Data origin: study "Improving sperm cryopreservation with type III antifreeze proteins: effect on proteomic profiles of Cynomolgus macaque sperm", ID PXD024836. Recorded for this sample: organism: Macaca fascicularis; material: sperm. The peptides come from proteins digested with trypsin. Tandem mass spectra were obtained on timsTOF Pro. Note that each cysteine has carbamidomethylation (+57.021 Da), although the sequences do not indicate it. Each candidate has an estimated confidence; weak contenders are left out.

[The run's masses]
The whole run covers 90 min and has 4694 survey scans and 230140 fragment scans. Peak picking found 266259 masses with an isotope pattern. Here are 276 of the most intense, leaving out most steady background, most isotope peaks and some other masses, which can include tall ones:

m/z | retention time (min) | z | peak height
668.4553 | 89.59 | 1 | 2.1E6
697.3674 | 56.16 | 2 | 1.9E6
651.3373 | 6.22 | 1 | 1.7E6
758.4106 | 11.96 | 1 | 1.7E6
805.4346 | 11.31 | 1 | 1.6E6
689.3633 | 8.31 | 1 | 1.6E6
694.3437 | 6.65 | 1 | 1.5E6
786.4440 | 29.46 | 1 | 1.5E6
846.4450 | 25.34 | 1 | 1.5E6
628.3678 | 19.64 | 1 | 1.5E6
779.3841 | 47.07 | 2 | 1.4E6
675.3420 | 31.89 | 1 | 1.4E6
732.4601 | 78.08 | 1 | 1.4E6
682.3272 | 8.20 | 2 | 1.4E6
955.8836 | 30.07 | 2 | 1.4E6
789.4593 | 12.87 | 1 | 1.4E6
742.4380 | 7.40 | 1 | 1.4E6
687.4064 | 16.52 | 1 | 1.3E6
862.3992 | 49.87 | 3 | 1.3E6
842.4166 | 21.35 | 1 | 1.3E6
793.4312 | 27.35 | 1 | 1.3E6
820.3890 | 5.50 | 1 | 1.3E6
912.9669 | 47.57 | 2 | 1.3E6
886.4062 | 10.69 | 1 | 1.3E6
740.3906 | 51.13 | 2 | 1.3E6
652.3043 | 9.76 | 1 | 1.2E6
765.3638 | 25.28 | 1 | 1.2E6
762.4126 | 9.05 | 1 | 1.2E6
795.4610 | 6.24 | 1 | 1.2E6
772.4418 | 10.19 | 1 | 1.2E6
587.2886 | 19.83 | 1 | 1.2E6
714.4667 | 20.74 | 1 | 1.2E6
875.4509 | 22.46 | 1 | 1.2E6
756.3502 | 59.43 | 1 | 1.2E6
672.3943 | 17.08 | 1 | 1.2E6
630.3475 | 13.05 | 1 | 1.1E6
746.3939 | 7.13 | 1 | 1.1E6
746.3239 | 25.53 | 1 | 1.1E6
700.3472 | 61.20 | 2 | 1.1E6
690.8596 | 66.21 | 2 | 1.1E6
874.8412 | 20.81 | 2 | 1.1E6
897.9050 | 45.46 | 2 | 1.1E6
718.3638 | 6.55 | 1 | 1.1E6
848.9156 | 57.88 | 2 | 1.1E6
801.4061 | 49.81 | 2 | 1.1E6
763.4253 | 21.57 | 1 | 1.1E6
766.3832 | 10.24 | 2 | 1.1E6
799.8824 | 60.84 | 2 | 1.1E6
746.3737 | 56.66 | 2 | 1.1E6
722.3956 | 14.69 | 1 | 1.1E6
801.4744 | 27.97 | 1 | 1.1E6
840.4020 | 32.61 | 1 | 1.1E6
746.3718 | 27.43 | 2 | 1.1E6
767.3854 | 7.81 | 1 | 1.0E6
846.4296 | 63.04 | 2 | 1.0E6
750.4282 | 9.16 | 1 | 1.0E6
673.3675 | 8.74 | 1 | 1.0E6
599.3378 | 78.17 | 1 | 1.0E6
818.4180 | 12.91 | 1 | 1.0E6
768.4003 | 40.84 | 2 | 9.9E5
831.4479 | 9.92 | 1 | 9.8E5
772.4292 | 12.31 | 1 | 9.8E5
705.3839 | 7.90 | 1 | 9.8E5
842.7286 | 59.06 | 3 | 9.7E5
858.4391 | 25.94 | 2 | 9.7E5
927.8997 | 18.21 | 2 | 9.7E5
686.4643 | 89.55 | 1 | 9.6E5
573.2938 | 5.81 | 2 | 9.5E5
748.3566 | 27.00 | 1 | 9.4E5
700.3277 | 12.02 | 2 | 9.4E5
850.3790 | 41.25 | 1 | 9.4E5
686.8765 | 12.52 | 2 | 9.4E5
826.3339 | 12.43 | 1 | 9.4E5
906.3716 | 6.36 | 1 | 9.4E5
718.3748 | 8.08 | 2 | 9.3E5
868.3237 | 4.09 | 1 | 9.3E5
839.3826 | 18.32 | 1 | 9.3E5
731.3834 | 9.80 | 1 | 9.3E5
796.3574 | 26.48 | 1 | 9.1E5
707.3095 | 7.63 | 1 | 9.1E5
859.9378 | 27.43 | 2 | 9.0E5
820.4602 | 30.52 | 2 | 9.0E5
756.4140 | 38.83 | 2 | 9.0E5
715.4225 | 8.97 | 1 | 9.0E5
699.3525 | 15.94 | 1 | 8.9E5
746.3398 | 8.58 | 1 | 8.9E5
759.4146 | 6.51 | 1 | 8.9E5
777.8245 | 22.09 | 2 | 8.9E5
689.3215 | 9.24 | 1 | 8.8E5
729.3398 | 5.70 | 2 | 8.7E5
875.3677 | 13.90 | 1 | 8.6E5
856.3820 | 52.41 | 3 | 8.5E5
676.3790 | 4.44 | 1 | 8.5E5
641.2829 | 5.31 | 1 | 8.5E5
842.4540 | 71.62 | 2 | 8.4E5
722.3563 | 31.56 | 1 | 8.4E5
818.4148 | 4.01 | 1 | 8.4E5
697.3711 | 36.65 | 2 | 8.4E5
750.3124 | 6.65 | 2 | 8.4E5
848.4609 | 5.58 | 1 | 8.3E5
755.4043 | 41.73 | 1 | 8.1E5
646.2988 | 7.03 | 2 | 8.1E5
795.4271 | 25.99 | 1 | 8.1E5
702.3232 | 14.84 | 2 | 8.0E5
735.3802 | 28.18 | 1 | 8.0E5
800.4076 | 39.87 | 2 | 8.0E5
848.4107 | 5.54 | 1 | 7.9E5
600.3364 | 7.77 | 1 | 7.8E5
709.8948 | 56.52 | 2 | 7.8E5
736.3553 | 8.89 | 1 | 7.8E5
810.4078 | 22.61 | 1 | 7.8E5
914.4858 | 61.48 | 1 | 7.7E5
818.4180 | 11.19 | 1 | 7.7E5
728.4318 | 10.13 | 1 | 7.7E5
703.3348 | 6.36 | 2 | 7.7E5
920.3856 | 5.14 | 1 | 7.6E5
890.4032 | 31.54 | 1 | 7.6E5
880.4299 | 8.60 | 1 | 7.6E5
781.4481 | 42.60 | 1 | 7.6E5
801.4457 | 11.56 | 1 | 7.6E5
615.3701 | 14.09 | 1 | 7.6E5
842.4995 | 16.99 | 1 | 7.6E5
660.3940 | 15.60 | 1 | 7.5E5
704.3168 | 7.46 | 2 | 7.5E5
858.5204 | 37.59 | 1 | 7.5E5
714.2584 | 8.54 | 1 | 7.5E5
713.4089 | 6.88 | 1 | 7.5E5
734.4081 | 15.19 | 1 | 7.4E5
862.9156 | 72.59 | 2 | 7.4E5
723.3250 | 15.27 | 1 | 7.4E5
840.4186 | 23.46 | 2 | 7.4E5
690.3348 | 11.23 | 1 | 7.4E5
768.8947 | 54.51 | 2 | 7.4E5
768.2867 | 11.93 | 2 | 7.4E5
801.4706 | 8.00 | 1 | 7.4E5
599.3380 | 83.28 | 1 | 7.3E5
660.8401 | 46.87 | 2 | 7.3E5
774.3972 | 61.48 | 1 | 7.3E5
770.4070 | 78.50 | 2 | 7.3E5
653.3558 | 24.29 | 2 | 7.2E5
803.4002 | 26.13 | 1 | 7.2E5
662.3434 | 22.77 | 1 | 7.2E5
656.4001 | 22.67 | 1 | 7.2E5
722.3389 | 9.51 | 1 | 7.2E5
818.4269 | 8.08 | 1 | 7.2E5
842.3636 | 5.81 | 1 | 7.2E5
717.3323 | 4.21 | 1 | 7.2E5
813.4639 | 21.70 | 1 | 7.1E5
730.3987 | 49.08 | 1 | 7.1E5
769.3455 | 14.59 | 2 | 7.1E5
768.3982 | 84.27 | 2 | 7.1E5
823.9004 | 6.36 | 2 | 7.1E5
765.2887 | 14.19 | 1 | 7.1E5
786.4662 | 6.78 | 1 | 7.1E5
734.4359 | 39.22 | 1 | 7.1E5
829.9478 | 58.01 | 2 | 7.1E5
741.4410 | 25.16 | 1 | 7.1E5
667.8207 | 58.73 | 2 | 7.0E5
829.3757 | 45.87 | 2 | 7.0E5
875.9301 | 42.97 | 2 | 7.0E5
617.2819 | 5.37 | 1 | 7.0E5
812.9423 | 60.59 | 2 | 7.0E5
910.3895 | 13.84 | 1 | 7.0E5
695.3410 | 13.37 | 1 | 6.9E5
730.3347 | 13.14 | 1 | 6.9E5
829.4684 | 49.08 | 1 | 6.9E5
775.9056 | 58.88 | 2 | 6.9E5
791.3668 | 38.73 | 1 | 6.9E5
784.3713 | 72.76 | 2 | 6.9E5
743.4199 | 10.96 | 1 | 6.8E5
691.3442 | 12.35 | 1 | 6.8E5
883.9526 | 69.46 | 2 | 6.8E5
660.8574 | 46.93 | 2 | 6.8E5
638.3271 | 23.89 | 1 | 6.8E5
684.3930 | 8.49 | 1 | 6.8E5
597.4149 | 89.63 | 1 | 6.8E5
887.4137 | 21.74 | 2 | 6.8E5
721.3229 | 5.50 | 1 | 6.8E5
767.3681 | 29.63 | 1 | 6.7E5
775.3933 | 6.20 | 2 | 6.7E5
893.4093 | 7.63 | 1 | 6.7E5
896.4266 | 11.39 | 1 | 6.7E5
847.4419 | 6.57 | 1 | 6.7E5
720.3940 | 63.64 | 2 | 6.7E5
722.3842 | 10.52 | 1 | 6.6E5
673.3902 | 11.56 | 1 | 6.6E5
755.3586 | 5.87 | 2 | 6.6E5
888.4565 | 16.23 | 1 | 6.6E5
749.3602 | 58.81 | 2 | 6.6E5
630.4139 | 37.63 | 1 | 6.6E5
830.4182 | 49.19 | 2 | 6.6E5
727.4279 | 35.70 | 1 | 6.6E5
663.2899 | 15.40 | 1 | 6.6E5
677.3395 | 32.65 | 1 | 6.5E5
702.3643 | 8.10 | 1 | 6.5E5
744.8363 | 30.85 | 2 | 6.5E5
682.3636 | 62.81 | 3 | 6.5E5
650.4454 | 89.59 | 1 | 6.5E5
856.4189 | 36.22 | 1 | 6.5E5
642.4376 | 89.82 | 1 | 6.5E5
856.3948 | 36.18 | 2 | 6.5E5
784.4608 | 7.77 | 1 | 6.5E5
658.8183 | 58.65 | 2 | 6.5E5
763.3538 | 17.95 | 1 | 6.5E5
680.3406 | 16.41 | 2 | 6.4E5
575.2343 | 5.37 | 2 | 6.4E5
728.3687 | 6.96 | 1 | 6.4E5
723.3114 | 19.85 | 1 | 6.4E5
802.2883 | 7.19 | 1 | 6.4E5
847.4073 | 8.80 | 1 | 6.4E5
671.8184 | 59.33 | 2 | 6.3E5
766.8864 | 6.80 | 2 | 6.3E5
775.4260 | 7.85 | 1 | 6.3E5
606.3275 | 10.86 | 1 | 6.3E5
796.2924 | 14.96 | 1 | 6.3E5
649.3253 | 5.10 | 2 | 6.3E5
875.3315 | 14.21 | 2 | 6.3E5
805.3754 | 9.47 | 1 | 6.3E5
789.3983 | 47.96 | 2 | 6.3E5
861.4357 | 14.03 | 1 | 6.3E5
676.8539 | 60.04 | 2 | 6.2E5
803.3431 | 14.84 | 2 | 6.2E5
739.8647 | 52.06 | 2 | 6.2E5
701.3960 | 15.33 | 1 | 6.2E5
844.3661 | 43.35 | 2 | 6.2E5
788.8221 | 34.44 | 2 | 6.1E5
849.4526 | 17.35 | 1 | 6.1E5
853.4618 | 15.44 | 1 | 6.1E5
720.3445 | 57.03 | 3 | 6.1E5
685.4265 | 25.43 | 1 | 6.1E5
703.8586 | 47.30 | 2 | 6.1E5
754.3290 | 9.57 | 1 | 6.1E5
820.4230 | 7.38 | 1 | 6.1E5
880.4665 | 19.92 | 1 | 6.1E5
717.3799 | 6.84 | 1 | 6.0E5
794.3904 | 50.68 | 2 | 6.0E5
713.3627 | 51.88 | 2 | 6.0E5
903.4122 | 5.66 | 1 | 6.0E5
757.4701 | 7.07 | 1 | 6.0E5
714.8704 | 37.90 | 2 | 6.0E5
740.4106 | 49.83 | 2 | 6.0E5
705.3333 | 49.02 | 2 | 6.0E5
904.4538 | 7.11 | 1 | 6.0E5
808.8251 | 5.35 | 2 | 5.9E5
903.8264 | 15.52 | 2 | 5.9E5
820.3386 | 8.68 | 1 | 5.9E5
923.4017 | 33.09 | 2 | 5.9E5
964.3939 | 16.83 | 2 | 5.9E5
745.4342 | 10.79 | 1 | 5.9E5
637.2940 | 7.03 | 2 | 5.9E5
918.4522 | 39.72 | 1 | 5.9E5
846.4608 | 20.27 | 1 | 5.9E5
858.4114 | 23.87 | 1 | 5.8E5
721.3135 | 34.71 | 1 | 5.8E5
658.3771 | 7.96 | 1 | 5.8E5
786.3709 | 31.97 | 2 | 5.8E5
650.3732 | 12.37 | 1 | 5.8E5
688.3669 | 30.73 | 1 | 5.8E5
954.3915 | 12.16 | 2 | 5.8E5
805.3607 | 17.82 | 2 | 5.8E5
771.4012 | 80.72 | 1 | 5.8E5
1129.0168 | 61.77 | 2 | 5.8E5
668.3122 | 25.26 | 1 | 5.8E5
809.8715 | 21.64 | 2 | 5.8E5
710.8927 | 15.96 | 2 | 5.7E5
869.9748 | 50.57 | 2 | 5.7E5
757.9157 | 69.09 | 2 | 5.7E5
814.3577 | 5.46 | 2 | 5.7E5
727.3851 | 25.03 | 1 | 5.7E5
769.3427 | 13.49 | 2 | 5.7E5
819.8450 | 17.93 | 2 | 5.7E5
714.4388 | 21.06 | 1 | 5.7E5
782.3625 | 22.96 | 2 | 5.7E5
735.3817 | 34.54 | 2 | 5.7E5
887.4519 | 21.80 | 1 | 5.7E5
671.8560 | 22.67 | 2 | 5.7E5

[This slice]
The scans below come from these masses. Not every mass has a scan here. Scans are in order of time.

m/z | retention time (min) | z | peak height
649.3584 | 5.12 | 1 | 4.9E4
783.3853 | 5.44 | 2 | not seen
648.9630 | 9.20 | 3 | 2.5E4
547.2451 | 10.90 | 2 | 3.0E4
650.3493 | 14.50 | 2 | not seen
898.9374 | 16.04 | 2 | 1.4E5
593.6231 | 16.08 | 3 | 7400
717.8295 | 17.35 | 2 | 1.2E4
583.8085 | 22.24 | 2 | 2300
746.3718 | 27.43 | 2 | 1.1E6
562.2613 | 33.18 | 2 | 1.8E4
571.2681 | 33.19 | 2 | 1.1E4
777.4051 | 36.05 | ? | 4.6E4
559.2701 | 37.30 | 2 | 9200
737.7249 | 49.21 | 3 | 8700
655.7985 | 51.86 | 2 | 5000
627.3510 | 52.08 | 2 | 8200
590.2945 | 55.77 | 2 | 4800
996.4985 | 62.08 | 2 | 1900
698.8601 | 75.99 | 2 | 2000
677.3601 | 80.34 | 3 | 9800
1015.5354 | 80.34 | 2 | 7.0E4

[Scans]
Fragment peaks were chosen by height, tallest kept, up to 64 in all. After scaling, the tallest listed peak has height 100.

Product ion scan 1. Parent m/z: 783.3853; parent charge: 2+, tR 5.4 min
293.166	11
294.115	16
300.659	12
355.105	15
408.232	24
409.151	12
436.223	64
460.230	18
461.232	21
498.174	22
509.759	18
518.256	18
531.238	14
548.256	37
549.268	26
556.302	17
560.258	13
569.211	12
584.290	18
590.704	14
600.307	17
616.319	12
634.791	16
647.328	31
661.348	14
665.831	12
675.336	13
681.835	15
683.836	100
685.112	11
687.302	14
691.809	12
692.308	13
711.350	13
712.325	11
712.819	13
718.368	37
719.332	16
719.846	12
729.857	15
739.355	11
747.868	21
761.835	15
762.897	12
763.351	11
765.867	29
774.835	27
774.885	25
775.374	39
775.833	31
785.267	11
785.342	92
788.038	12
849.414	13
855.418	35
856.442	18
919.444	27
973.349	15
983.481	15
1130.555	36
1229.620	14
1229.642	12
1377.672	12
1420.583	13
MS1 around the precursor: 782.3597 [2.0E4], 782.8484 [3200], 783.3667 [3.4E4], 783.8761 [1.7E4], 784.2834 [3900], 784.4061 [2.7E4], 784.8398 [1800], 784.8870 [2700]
Ion assignments: y4 at 461.232 | y5 at 548.256 | y6 at 647.328 | y7 at 718.368 | y8 at 855.418 | y9 at 983.481 | y10 at 1130.555 | y11 at 1229.620 | y12++ at 683.836 | y13++ at 747.868 | b4 at 436.223 | b6 at 711.350 | b8 at 919.444 | b8++ at 460.230 | b9++ at 509.759 | b12++ at 681.835 | y5-NH3 at 531.238 | y12-NH3++ at 675.336 | y13-NH3++ at 739.355 | a4 at 408.232 | prec-NH3++ at 774.885
Possible identities: {"AQHVFQHAVSQEGK": 0.99}

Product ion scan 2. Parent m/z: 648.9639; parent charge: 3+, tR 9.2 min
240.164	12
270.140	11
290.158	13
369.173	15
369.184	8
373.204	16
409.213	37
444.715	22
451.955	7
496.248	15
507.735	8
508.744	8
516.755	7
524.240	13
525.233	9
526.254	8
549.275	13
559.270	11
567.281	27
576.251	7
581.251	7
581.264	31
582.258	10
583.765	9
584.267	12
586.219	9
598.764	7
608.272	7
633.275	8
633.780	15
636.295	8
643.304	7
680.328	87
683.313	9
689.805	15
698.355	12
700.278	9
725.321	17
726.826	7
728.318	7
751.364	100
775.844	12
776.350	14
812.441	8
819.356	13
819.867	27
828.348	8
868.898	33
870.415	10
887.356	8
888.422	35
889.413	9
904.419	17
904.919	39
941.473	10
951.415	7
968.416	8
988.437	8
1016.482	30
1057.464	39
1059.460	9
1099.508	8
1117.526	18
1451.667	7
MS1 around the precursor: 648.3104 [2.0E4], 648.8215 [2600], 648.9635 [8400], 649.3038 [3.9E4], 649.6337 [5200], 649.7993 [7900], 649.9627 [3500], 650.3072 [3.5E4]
Ion assignments: y3 at 409.213 | y4 at 524.240 | y5 at 581.264 | y6 at 680.328 | y7 at 751.364 | y8 at 888.422 | y8++ at 444.715 | y10 at 1016.482 | y10++ at 508.744 | y11 at 1117.526 | y11++ at 559.270 | y13++ at 689.805 | y14++ at 725.321 | y15++ at 775.844 | y16++ at 819.356 | y17++ at 868.898 | y18++ at 904.419 | b5 at 496.248 | b6 at 567.281 | b8 at 828.348 | b11 at 1057.464 | b13++ at 633.275 | y8-H2O at 870.415 | y11-H2O at 1099.508 | b3-H2O at 290.158 | b6-H2O at 549.275 | b10-H2O at 968.416 | y15++ isotope at 776.350
Possible identities: {"HAVSTACTTGAHAVGDSFR": 0.99}

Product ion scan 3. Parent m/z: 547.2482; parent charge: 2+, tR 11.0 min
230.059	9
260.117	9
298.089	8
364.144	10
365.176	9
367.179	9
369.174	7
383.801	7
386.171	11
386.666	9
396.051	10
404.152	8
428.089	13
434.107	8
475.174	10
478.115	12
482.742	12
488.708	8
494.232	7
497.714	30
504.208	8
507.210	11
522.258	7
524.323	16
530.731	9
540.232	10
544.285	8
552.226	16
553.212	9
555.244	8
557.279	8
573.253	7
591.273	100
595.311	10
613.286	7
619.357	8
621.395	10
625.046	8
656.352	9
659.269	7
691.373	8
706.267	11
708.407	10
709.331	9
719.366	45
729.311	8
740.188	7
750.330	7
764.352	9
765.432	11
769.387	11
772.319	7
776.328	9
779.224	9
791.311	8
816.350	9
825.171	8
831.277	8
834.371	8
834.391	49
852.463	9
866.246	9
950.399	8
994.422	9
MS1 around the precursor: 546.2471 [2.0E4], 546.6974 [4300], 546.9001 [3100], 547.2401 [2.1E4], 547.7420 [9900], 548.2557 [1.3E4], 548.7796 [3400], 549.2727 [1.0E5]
Ion assignments: y3 at 365.176 | y5 at 591.273 | y6 at 719.366 | y7 at 834.391 | y8 at 994.422 | y8++ at 497.714 | b6 at 729.311 | b7 at 816.350 | y8-H2O++ at 488.708 | int. CDK at 404.152
Possible identities: {"VCDKPESMK": 0.99}

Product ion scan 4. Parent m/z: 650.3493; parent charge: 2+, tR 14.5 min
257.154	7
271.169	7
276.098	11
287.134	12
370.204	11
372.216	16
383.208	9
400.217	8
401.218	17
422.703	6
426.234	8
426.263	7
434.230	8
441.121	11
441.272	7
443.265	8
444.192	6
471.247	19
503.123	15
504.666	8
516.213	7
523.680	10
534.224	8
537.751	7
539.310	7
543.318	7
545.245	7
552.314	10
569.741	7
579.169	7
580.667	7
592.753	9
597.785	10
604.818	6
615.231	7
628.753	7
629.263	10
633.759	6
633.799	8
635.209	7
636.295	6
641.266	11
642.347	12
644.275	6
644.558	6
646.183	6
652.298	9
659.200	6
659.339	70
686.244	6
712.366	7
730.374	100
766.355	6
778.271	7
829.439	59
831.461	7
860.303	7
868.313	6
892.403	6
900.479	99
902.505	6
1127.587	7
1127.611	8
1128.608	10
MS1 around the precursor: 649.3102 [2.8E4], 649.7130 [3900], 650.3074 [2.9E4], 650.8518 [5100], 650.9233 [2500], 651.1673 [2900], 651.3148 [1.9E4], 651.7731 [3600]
Ion assignments: y7 at 659.339 | y8 at 730.374 | y9 at 829.439 | y10 at 900.479 | y13 at 1127.611 | b4 at 287.134 | b5 at 400.217 | b6 at 471.247 | y8-H2O at 712.366 | b7-H2O at 552.314 | y13 isotope at 1128.608
Possible identities: {"TAGGIAVAGTATGPR": 0.90}

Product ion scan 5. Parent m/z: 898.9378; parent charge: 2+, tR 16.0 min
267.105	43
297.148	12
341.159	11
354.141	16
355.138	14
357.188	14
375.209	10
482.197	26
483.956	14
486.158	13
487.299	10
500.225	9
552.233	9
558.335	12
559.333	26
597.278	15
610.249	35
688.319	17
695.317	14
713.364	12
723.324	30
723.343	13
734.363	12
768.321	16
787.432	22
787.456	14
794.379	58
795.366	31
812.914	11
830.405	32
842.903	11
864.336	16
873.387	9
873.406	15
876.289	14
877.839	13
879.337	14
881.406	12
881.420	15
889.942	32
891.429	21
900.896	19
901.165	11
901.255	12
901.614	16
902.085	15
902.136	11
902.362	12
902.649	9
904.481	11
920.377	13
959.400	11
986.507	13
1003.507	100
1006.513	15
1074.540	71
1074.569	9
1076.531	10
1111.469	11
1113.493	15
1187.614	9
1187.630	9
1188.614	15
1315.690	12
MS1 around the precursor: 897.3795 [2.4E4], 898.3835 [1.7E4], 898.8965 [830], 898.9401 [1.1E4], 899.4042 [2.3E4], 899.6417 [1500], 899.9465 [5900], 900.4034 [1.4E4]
Ion assignments: y4 at 487.299 | y5 at 558.335 | y7 at 787.432 | y9 at 1003.507 | y10 at 1074.540 | y11 at 1187.630 | y12 at 1315.690 | y15++ at 830.405 | b2 at 267.105 | b3 at 354.141 | b4 at 482.197 | b5 at 610.249 | b6 at 723.343 | b7 at 794.379 | b8 at 881.406 | y3-NH3 at 357.188 | y9-NH3 at 986.507 | y13-H2O++ at 713.364 | prec-H2O++ at 889.942
Possible identities: {"HESQQLASETQALAQR": 0.99}

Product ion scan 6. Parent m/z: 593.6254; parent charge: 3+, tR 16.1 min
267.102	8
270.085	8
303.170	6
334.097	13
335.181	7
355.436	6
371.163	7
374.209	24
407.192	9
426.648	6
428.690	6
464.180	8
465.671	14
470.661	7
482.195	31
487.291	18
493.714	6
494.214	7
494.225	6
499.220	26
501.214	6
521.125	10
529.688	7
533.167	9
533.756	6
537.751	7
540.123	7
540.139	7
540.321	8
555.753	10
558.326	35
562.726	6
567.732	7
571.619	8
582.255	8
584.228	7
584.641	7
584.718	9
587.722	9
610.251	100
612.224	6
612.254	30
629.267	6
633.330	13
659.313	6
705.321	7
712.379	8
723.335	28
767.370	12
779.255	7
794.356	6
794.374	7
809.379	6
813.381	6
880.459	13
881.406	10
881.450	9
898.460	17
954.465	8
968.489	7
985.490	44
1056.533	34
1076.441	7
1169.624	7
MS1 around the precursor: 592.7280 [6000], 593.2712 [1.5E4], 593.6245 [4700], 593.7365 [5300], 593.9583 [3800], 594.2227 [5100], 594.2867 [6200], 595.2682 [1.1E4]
Compared with scan 5, this peptide measures about 18.01 Da lighter. Shared peaks include that scan's b2, b4, b5, b6, b7, b8, y4 and y5. Shifted by that mass: that scan's y9 to 985.490, y10 to 1056.533, y11 to 1169.624.
Ion assignments: y2 at 303.170 | y3 at 374.209 | y4 at 487.291 | y5 at 558.326 | y8 at 898.460 | y9 at 985.490 | y10 at 1056.533 | y11 at 1169.624 | b2 at 267.102 | b4 at 482.195 | b5 at 610.251 | b6 at 723.335 | b7 at 794.374 | b8 at 881.406 | y6-NH3++ at 335.181 | y8-H2O at 880.459 | y8-NH3 at 881.450 | y9-NH3 at 968.489 | b4-H2O at 464.180 | b6-H2O at 705.321 | b10-NH3 at 1076.441 | a5 at 582.255
Possible identities: {"HESQQLASET(-h2o)QALAQR": 0.60, "HESQQLASE(-h2o)TQALAQR": 0.30}
The peaks do not settle the modification site.

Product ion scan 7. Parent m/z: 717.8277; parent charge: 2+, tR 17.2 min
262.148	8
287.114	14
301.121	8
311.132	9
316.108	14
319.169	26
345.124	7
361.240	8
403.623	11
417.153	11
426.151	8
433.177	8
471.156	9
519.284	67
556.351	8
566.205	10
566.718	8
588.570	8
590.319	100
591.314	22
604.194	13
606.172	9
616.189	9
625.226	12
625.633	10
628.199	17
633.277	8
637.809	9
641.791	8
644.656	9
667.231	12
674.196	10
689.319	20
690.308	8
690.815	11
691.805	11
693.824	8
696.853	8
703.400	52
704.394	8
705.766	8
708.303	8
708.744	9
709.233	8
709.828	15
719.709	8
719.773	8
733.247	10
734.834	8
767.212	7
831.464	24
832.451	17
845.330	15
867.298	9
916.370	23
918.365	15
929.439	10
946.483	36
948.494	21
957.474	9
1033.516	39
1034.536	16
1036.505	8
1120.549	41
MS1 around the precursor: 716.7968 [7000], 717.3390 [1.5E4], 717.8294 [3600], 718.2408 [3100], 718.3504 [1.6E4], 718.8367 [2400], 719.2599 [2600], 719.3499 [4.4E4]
Ion assignments: y2 at 262.148 | y3 at 319.169 | y5 at 519.284 | y6 at 590.319 | y7 at 703.400 | y8 at 831.464 | y9 at 946.483 | y10 at 1033.516 | y11 at 1120.549 | y13++ at 689.319 | b6 at 604.194 | b8 at 845.330 | b9 at 916.370 | b5-H2O at 471.156 | a3 at 287.114
Possible identities: {"GPCSSDQIASLGSR": 0.99}

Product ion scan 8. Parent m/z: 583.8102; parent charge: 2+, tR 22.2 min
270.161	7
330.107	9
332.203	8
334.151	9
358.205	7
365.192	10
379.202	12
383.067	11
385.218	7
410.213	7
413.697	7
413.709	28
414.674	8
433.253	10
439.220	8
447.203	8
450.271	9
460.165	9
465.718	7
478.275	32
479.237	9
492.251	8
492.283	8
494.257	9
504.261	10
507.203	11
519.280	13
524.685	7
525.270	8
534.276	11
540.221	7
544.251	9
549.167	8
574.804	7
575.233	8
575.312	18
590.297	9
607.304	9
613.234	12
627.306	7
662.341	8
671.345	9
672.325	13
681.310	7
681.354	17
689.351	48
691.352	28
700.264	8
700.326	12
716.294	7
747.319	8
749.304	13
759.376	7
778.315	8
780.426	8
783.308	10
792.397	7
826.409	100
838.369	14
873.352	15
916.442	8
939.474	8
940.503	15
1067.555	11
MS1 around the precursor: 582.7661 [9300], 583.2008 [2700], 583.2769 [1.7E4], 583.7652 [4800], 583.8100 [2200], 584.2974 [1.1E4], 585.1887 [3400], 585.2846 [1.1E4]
Ion assignments: y5 at 575.312 | y6 at 689.351 | y7 at 826.409 | y7++ at 413.709 | y10 at 1067.555 | y10++ at 534.276 | b5 at 478.275 | b8 at 792.397 | y3-NH3 at 358.205 | y6-H2O at 671.345 | y6-NH3 at 672.325 | y10-H2O++ at 525.270 | prec-H2O++ at 574.804 | int. IHN at 365.192
Possible identities: {"VGAIHNAESLR": 0.99}

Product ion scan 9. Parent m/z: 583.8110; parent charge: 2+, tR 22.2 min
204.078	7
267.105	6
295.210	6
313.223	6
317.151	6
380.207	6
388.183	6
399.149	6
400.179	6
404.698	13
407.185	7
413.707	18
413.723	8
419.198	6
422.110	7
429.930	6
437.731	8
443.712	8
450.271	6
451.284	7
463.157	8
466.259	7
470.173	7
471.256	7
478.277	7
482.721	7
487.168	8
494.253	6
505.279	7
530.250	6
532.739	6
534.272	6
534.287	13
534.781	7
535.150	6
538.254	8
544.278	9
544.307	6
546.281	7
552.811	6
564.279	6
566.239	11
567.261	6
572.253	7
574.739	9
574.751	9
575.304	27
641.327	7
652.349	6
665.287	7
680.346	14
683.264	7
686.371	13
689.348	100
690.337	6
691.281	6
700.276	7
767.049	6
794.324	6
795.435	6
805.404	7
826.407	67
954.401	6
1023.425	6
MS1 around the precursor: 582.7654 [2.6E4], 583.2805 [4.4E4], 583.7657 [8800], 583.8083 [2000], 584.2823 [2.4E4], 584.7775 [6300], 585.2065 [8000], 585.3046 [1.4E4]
Same precursor as scan 8 and at about the same time. The peaks in common include scan 8's b5, y5, y6, y7, y7++ and y10++.
Ion assignments: y5 at 575.304 | y6 at 689.348 | y7 at 826.407 | y7++ at 413.707 | y10++ at 534.287 | b5 at 478.277 | y7-H2O++ at 404.698 | b8-NH3++ at 388.183
Possible identities: {"VGAIHNAESLR": 0.70}

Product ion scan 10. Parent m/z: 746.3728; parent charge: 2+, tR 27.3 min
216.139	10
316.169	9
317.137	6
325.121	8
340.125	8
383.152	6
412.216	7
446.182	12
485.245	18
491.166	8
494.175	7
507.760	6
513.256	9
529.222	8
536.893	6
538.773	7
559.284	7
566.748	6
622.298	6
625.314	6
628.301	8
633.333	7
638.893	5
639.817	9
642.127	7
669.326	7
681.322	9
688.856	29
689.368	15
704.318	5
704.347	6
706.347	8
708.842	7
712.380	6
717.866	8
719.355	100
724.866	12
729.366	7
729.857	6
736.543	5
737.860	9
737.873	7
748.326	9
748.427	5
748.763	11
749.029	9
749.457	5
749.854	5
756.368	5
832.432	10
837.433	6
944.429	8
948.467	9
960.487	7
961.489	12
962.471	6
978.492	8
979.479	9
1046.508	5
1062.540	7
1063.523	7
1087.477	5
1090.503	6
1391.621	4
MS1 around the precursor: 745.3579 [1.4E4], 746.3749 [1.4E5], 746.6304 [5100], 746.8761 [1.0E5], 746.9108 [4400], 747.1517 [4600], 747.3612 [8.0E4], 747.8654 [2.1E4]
Ion assignments: y3 at 485.245 | y4 at 622.298 | y5 at 719.355 | y6 at 832.432 | y7 at 961.489 | y8 at 1062.540 | y11-NH3++ at 681.322 | b4-H2O at 412.216 | b5-H2O at 513.256 | b7-NH3 at 756.368 | prec-NH3++ at 737.873 | int. NTTE at 446.182
Possible identities: {"LTNTTEIPHYFR": 0.99}

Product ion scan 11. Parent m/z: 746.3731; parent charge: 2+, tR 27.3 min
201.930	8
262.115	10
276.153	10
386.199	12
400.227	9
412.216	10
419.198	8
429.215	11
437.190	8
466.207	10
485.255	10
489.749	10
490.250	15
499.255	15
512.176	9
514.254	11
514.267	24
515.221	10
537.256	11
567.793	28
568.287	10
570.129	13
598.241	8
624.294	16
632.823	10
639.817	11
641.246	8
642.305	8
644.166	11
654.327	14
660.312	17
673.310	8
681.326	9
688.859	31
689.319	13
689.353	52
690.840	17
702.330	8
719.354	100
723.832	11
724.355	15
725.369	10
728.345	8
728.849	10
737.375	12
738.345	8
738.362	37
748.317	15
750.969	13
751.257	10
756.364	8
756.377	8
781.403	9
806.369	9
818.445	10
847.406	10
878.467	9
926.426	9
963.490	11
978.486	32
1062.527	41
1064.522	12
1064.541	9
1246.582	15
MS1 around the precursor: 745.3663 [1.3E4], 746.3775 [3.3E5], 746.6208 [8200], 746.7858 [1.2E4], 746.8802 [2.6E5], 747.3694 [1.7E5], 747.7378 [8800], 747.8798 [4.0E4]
The same precursor as scan 10 and at about the same time. Recurring here: that scan's y3, y5 and y8.
Ion assignments: y3 at 485.255 | y5 at 719.354 | y8 at 1062.527 | b6 at 660.312 | y5-NH3 at 702.330 | y11-NH3++ at 681.326 | b4-H2O at 412.216 | b5-NH3 at 514.254 | b6-H2O at 642.305 | b7-NH3 at 756.377 | prec-H2O++ at 737.375
Possible identities: {"LTNTTEIPHYFR": 0.60}

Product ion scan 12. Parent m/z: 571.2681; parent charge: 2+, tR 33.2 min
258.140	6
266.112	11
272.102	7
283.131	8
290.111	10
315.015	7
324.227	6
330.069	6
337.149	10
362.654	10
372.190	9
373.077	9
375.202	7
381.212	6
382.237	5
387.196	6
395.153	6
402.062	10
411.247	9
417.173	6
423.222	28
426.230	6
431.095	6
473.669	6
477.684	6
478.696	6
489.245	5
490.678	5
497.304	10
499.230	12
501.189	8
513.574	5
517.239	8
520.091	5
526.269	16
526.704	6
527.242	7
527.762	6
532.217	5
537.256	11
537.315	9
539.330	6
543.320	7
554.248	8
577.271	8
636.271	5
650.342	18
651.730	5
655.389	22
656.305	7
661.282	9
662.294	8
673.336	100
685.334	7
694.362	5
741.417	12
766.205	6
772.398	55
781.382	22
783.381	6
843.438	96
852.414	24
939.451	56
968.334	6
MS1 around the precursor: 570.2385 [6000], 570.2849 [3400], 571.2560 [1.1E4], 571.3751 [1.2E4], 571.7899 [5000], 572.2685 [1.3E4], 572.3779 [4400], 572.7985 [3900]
Ion assignments: y3 at 423.222 | y4 at 537.256 | y5 at 650.342 | y6 at 781.382 | y7 at 852.414 | y8 at 939.451 | b3 at 290.111 | y2-H2O at 258.140 | y9-NH3++ at 527.242 | b3-H2O at 272.102
Possible identities: {"AMSAMINFEK": 0.99}

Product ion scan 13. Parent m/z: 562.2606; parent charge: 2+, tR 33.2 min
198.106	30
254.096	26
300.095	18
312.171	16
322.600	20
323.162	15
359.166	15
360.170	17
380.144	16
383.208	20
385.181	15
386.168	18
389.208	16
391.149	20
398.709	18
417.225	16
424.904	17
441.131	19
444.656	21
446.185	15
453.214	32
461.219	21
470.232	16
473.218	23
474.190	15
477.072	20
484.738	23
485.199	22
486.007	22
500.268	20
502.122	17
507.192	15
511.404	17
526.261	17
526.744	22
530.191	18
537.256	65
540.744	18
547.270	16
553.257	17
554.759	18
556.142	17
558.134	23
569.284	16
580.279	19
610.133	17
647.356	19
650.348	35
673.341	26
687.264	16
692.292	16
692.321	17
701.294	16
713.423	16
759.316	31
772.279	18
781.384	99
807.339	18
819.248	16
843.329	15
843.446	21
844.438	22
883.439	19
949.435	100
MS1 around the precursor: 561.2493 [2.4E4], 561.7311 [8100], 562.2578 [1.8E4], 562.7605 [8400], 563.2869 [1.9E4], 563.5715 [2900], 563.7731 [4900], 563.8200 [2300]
Ion assignments: y4 at 537.256 | y5 at 650.348 | y6 at 781.384 | y8++ at 461.219 | y9++ at 526.744 | b5 at 474.190 | b7 at 701.294 | b3-H2O at 254.096 | a5 at 446.185 | prec-H2O++ at 553.257
Possible identities: {"AMS(-h2o)AMINFEK": 0.35}

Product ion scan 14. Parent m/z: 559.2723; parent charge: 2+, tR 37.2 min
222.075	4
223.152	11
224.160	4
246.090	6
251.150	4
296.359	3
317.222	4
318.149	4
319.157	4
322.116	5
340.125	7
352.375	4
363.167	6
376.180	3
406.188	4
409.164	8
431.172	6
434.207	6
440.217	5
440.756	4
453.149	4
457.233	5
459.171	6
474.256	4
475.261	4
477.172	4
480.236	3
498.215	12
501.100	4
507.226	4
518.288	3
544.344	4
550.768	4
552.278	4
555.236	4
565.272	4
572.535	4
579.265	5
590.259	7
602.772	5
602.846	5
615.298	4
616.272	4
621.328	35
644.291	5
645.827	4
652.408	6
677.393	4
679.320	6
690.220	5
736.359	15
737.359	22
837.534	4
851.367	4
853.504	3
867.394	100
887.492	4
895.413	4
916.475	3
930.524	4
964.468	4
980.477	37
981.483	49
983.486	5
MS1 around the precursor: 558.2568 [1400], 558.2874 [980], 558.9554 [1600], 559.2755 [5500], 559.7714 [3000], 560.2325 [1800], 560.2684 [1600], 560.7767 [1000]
Ion assignments: y5 at 621.328 | y6 at 736.359 | y7 at 867.394 | y7++ at 434.207 | y8 at 980.477 | b2 at 251.150 | b5 at 644.291 | y4-NH3 at 457.233 | a2 at 223.152 | prec-NH3++ at 550.768 | int. LMDF at 507.226
Possible identities: {"HLMDFLADR": 0.95}

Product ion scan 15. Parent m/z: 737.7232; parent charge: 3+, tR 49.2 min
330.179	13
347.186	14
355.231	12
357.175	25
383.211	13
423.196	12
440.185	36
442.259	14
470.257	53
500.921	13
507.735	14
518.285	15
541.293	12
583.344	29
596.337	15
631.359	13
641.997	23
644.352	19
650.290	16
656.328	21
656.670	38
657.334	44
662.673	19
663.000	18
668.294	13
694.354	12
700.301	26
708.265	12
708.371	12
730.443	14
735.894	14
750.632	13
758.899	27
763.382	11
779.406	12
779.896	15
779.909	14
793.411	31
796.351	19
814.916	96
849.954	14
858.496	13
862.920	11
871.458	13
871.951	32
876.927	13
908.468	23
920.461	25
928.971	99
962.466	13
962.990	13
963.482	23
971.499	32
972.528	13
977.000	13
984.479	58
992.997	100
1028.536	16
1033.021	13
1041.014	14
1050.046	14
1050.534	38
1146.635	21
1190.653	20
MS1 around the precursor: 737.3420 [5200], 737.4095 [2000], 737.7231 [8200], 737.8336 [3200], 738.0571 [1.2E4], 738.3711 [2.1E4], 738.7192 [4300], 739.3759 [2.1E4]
Ion assignments: y3 at 347.186 | y4 at 518.285 | y6 at 730.443 | y7 at 858.496 | y13++ at 735.894 | y14++ at 779.406 | y15++ at 814.916 | y16++ at 871.458 | y17++ at 928.971 | y18++ at 992.997 | b3 at 355.231 | b4 at 470.257 | b5 at 583.344 | b19++ at 1033.021 | y17-NH3++ at 920.461 | y18-NH3++ at 984.479 | y19-NH3++ at 1041.014 | a4 at 442.259 | int. LQD at 357.175 | y14++ isotope at 779.909
Possible identities: {"ILQDIASGSHPFSQVLK(carb)EAK": 0.60, "ILQDIASGSHPFSQVLKEAK(carb)": 0.15}
The peaks do not settle the modification site.

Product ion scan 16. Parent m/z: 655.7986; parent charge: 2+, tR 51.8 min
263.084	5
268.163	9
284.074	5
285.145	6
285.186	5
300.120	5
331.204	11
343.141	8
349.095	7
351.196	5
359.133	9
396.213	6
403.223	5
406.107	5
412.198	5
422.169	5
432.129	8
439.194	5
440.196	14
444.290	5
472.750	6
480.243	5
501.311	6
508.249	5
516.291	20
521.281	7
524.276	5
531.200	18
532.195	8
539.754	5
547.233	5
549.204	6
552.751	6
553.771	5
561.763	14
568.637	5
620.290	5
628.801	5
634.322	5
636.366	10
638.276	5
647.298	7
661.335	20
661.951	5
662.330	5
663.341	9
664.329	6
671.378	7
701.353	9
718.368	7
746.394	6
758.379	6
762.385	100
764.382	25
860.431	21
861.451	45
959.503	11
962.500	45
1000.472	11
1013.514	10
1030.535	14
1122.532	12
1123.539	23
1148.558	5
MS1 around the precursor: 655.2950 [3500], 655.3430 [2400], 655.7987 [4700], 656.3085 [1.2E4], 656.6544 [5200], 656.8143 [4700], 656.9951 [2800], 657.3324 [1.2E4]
Ion assignments: y3 at 331.204 | y4 at 444.290 | y5 at 501.311 | y6 at 661.335 | y7 at 762.385 | y8 at 861.451 | y9 at 962.500 | y10 at 1122.532 | y10++ at 561.763 | b3 at 349.095 | b5 at 549.204 | y9-H2O++ at 472.750 | b4-H2O at 432.129 | b5-H2O at 531.200 | prec-NH3++ at 647.298
Possible identities: {"GMCTVTCGIGVR": 0.99}

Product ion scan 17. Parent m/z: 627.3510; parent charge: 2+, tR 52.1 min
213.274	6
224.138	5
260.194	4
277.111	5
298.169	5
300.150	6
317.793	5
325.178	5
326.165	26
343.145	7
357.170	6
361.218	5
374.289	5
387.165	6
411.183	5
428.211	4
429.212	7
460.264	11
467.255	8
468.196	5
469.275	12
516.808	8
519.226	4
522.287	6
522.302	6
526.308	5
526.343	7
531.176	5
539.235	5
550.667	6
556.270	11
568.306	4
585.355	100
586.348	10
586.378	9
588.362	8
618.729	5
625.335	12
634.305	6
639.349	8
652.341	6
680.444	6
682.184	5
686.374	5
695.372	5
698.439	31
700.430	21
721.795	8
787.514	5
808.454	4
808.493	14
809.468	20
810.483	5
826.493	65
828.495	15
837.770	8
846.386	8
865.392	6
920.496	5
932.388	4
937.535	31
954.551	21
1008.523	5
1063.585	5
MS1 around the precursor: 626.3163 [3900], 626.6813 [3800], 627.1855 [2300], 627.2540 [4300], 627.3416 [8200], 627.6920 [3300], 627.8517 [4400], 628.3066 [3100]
Ion assignments: y2 at 260.194 | y5 at 585.355 | y6 at 698.439 | y7 at 826.493 | y8 at 954.551 | b3 at 300.150 | b4 at 428.211 | b5 at 556.270 | y7-H2O at 808.493 | y7-NH3 at 809.468 | y8-NH3 at 937.535 | b4-NH3 at 411.183 | b5-NH3 at 539.235 | int. DLQ at 357.170 | int. QQLP at 467.255
Possible identities: {"ADLQQLPDILK": 0.99}

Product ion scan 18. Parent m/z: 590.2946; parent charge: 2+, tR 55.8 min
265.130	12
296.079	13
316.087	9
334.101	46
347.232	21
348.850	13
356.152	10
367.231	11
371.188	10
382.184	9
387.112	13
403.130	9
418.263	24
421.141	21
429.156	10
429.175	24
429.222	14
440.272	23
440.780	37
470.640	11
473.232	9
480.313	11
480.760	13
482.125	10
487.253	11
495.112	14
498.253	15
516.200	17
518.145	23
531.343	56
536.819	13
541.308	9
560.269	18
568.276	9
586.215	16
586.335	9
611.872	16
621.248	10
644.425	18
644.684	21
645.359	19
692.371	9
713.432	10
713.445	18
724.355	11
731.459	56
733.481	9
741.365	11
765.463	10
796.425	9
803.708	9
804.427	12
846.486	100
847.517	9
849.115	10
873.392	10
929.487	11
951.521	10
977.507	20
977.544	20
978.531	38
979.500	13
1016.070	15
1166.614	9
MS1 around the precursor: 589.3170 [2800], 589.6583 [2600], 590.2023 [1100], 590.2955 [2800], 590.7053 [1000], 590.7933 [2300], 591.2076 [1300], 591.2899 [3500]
Ion assignments: y3 at 347.232 | y4 at 418.263 | y5 at 531.343 | y6 at 644.425 | y7 at 731.459 | y8 at 846.486 | y9 at 977.544 | b3 at 334.101 | y7-H2O at 713.445 | y9-NH3++ at 480.760 | b5-H2O at 518.145
Possible identities: {"SDMDSILASLK": 0.99}

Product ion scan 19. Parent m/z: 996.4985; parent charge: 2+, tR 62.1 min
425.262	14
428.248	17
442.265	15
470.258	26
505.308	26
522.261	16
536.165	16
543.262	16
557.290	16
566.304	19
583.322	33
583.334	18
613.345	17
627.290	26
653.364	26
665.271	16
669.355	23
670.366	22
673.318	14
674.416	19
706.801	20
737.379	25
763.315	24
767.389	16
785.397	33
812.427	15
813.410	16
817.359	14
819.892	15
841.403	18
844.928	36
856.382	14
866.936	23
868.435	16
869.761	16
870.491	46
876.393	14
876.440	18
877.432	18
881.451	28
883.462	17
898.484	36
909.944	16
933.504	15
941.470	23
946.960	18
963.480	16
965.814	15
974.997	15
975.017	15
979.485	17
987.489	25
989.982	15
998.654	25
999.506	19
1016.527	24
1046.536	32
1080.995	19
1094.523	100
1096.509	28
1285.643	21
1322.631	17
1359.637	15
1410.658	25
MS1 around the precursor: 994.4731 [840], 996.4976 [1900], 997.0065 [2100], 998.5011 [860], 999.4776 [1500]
Ion assignments: y7 at 868.435 | y9 at 1094.523 | y11 at 1322.631 | b4 at 470.258 | b5 at 583.334 | b6 at 670.366 | b7 at 785.397 | b8 at 898.484 | y15-NH3++ at 866.936 | b7-H2O at 767.389 | b8-NH3 at 881.451 | b15-NH3++ at 841.403 | a4 at 442.265 | a8 at 870.491 | prec-H2O++ at 987.489 | int. INLS at 428.248
Possible identities: {"IEINLSDIPEGK(carb)NMTFK": 0.35, "IEINLSDIPEGKNMTFK(carb)": 0.05}
The peaks do not settle the modification site.

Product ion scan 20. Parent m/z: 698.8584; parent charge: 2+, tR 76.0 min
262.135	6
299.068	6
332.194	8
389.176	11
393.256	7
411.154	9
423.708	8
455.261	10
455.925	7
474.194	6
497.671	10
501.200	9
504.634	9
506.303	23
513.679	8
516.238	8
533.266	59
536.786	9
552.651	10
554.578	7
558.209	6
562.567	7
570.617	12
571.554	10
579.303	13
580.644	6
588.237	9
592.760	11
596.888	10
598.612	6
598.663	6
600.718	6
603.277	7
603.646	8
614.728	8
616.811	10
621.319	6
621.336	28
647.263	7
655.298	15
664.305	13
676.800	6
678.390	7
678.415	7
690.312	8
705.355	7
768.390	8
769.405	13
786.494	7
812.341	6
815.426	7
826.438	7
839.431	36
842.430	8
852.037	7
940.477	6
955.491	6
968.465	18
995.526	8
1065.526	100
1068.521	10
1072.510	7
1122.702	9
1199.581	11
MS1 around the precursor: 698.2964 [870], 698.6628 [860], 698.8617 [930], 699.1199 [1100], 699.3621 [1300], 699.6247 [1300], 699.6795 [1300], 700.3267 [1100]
Ion assignments: y4 at 506.303 | y6 at 768.390 | y7 at 839.431 | y8 at 968.465 | y9 at 1065.526 | y9++ at 533.266 | b3 at 332.194
Possible identities: {"AFLPEAFDFIAR": 0.99}

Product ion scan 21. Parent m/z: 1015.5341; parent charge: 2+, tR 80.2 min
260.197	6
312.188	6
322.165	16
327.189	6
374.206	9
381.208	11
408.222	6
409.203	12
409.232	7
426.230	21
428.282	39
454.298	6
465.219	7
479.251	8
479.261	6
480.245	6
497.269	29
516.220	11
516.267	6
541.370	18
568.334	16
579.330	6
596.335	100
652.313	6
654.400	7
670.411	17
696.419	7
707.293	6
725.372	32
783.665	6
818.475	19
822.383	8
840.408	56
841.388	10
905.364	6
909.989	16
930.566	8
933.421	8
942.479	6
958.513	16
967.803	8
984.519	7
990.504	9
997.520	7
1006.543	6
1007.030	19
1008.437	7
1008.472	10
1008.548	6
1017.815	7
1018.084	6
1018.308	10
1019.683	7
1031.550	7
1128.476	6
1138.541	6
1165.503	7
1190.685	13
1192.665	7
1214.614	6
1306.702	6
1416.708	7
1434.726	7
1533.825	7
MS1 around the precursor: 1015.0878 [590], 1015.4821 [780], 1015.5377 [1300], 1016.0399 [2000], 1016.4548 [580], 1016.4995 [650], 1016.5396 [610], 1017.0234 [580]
Ion assignments: y2 at 260.197 | y4 at 428.282 | y5 at 541.370 | y6 at 670.411 | y8 at 930.566 | y10 at 1190.685 | y12 at 1434.726 | y13 at 1533.825 | y16++ at 909.989 | y17++ at 958.513 | b4 at 426.230 | b5 at 497.269 | b6 at 596.335 | b7 at 725.372 | b8 at 840.408 | y12-H2O at 1416.708 | b4-H2O at 408.222 | b4-NH3 at 409.203 | b5-H2O at 479.261 | b5-NH3 at 480.245 | b8-H2O at 822.383 | prec-H2O++ at 1006.543 | prec-NH3++ at 1007.030 | int. PLT at 312.188 | int. PYL at 374.206
Possible identities: {"NPLTAVEDPYLFELPALK": 0.99}

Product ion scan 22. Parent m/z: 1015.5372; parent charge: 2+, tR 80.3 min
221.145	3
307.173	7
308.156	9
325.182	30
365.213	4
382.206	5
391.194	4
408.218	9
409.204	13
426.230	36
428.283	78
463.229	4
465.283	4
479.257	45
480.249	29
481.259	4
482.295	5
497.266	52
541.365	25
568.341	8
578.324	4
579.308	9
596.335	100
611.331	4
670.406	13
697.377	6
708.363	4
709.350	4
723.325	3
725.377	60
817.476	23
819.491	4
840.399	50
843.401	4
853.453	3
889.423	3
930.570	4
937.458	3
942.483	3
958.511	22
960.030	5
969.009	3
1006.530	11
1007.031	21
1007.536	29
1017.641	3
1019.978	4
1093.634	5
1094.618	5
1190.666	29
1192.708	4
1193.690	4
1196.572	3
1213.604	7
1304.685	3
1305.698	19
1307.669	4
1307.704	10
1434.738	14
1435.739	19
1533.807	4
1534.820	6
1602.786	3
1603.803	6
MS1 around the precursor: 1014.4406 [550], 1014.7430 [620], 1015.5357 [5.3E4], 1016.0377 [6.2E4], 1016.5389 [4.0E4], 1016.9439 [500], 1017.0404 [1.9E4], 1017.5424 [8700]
The same precursor as scan 21 and at about the same time. The peaks in common include that scan's y4, y5, y6, y8, y10, y12, y13 and y17++.
Ion assignments: y4 at 428.283 | y5 at 541.365 | y6 at 670.406 | y7 at 817.476 | y8 at 930.570 | y9 at 1093.634 | y10 at 1190.666 | y11 at 1305.698 | y12 at 1434.738 | y13 at 1533.807 | y15++ at 853.453 | y17++ at 958.511 | b3 at 325.182 | b4 at 426.230 | b5 at 497.266 | b6 at 596.335 | b7 at 725.377 | b8 at 840.399 | b9 at 937.458 | b11 at 1213.604 | b14 at 1602.786 | y12-NH3++ at 709.350 | b3-H2O at 307.173 | b3-NH3 at 308.156 | b4-H2O at 408.218 | b4-NH3 at 409.204 | b5-H2O at 479.257 | b5-NH3 at 480.249 | b6-H2O at 578.324 | b6-NH3 at 579.308 | b11-NH3 at 1196.572 | a6 at 568.341 | a7 at 697.377 | prec-H2O++ at 1006.530 | prec-NH3++ at 1007.031 | int. PLTAV at 482.295 | int. PLTAVE at 611.331 | prec-NH3++ isotope at 1007.536 | y12 isotope at 1435.739 | y13 isotope at 1534.820
Possible identities: {"NPLTAVEDPYLFELPALK": 0.99}

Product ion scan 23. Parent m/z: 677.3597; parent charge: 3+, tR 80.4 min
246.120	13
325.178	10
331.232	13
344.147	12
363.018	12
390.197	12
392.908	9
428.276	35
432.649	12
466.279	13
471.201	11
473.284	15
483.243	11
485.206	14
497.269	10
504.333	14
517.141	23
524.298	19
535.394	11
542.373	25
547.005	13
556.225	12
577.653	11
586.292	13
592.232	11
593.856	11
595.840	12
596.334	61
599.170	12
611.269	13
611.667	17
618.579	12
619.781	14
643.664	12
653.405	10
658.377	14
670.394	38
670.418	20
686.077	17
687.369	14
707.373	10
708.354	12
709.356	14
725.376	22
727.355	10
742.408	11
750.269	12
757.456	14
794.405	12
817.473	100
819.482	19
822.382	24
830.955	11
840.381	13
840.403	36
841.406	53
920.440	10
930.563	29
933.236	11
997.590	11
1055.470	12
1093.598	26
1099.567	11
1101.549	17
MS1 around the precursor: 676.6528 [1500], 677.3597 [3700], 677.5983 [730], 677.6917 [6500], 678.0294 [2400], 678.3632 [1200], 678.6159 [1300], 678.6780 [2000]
Same neutral mass as scan 22, at another charge and at about the same time. Recurring here: that scan's b5, b6, b7, b8, y4, y6, y7 and y8.
Ion assignments: y3 at 331.232 | y4 at 428.276 | y6 at 670.418 | y7 at 817.473 | y8 at 930.563 | y10++ at 595.840 | b5 at 497.269 | b6 at 596.334 | b7 at 725.376 | b8 at 840.403 | y12-NH3++ at 709.356 | y14-NH3++ at 794.405 | b7-H2O at 707.373 | b7-NH3 at 708.354 | b8-H2O at 822.382 | b9-NH3 at 920.440 | int. LFE at 390.197
Possible identities: {"NPLTAVEDPYLFELPALK": 0.90}

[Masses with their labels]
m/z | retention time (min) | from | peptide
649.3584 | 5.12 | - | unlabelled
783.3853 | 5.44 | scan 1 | AQHVFQHAVSQEGK
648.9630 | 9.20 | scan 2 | HAVSTACTTGAHAVGDSFR
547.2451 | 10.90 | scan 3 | VCDKPESMK
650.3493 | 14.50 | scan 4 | TAGGIAVAGTATGPR
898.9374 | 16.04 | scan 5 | HESQQLASETQALAQR
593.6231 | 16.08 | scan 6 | HESQQLASET(-h2o)QALAQR (site uncertain)
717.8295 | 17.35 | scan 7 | GPCSSDQIASLGSR
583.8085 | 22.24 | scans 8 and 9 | VGAIHNAESLR
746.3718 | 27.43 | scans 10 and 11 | LTNTTEIPHYFR
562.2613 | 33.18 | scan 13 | AMS(-h2o)AMINFEK (only a guess)
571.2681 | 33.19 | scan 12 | AMSAMINFEK
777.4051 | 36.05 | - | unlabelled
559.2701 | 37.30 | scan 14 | HLMDFLADR
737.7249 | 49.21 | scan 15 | ILQDIASGSHPFSQVLK(carb)EAK (uncertain)
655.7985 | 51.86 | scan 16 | GMCTVTCGIGVR
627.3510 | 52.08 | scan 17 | ADLQQLPDILK
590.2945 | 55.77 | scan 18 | SDMDSILASLK
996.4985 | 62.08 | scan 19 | IEINLSDIPEGK(carb)NMTFK (only a guess)
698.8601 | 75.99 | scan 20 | AFLPEAFDFIAR
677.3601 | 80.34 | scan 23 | NPLTAVEDPYLFELPALK
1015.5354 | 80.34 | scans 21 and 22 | NPLTAVEDPYLFELPALK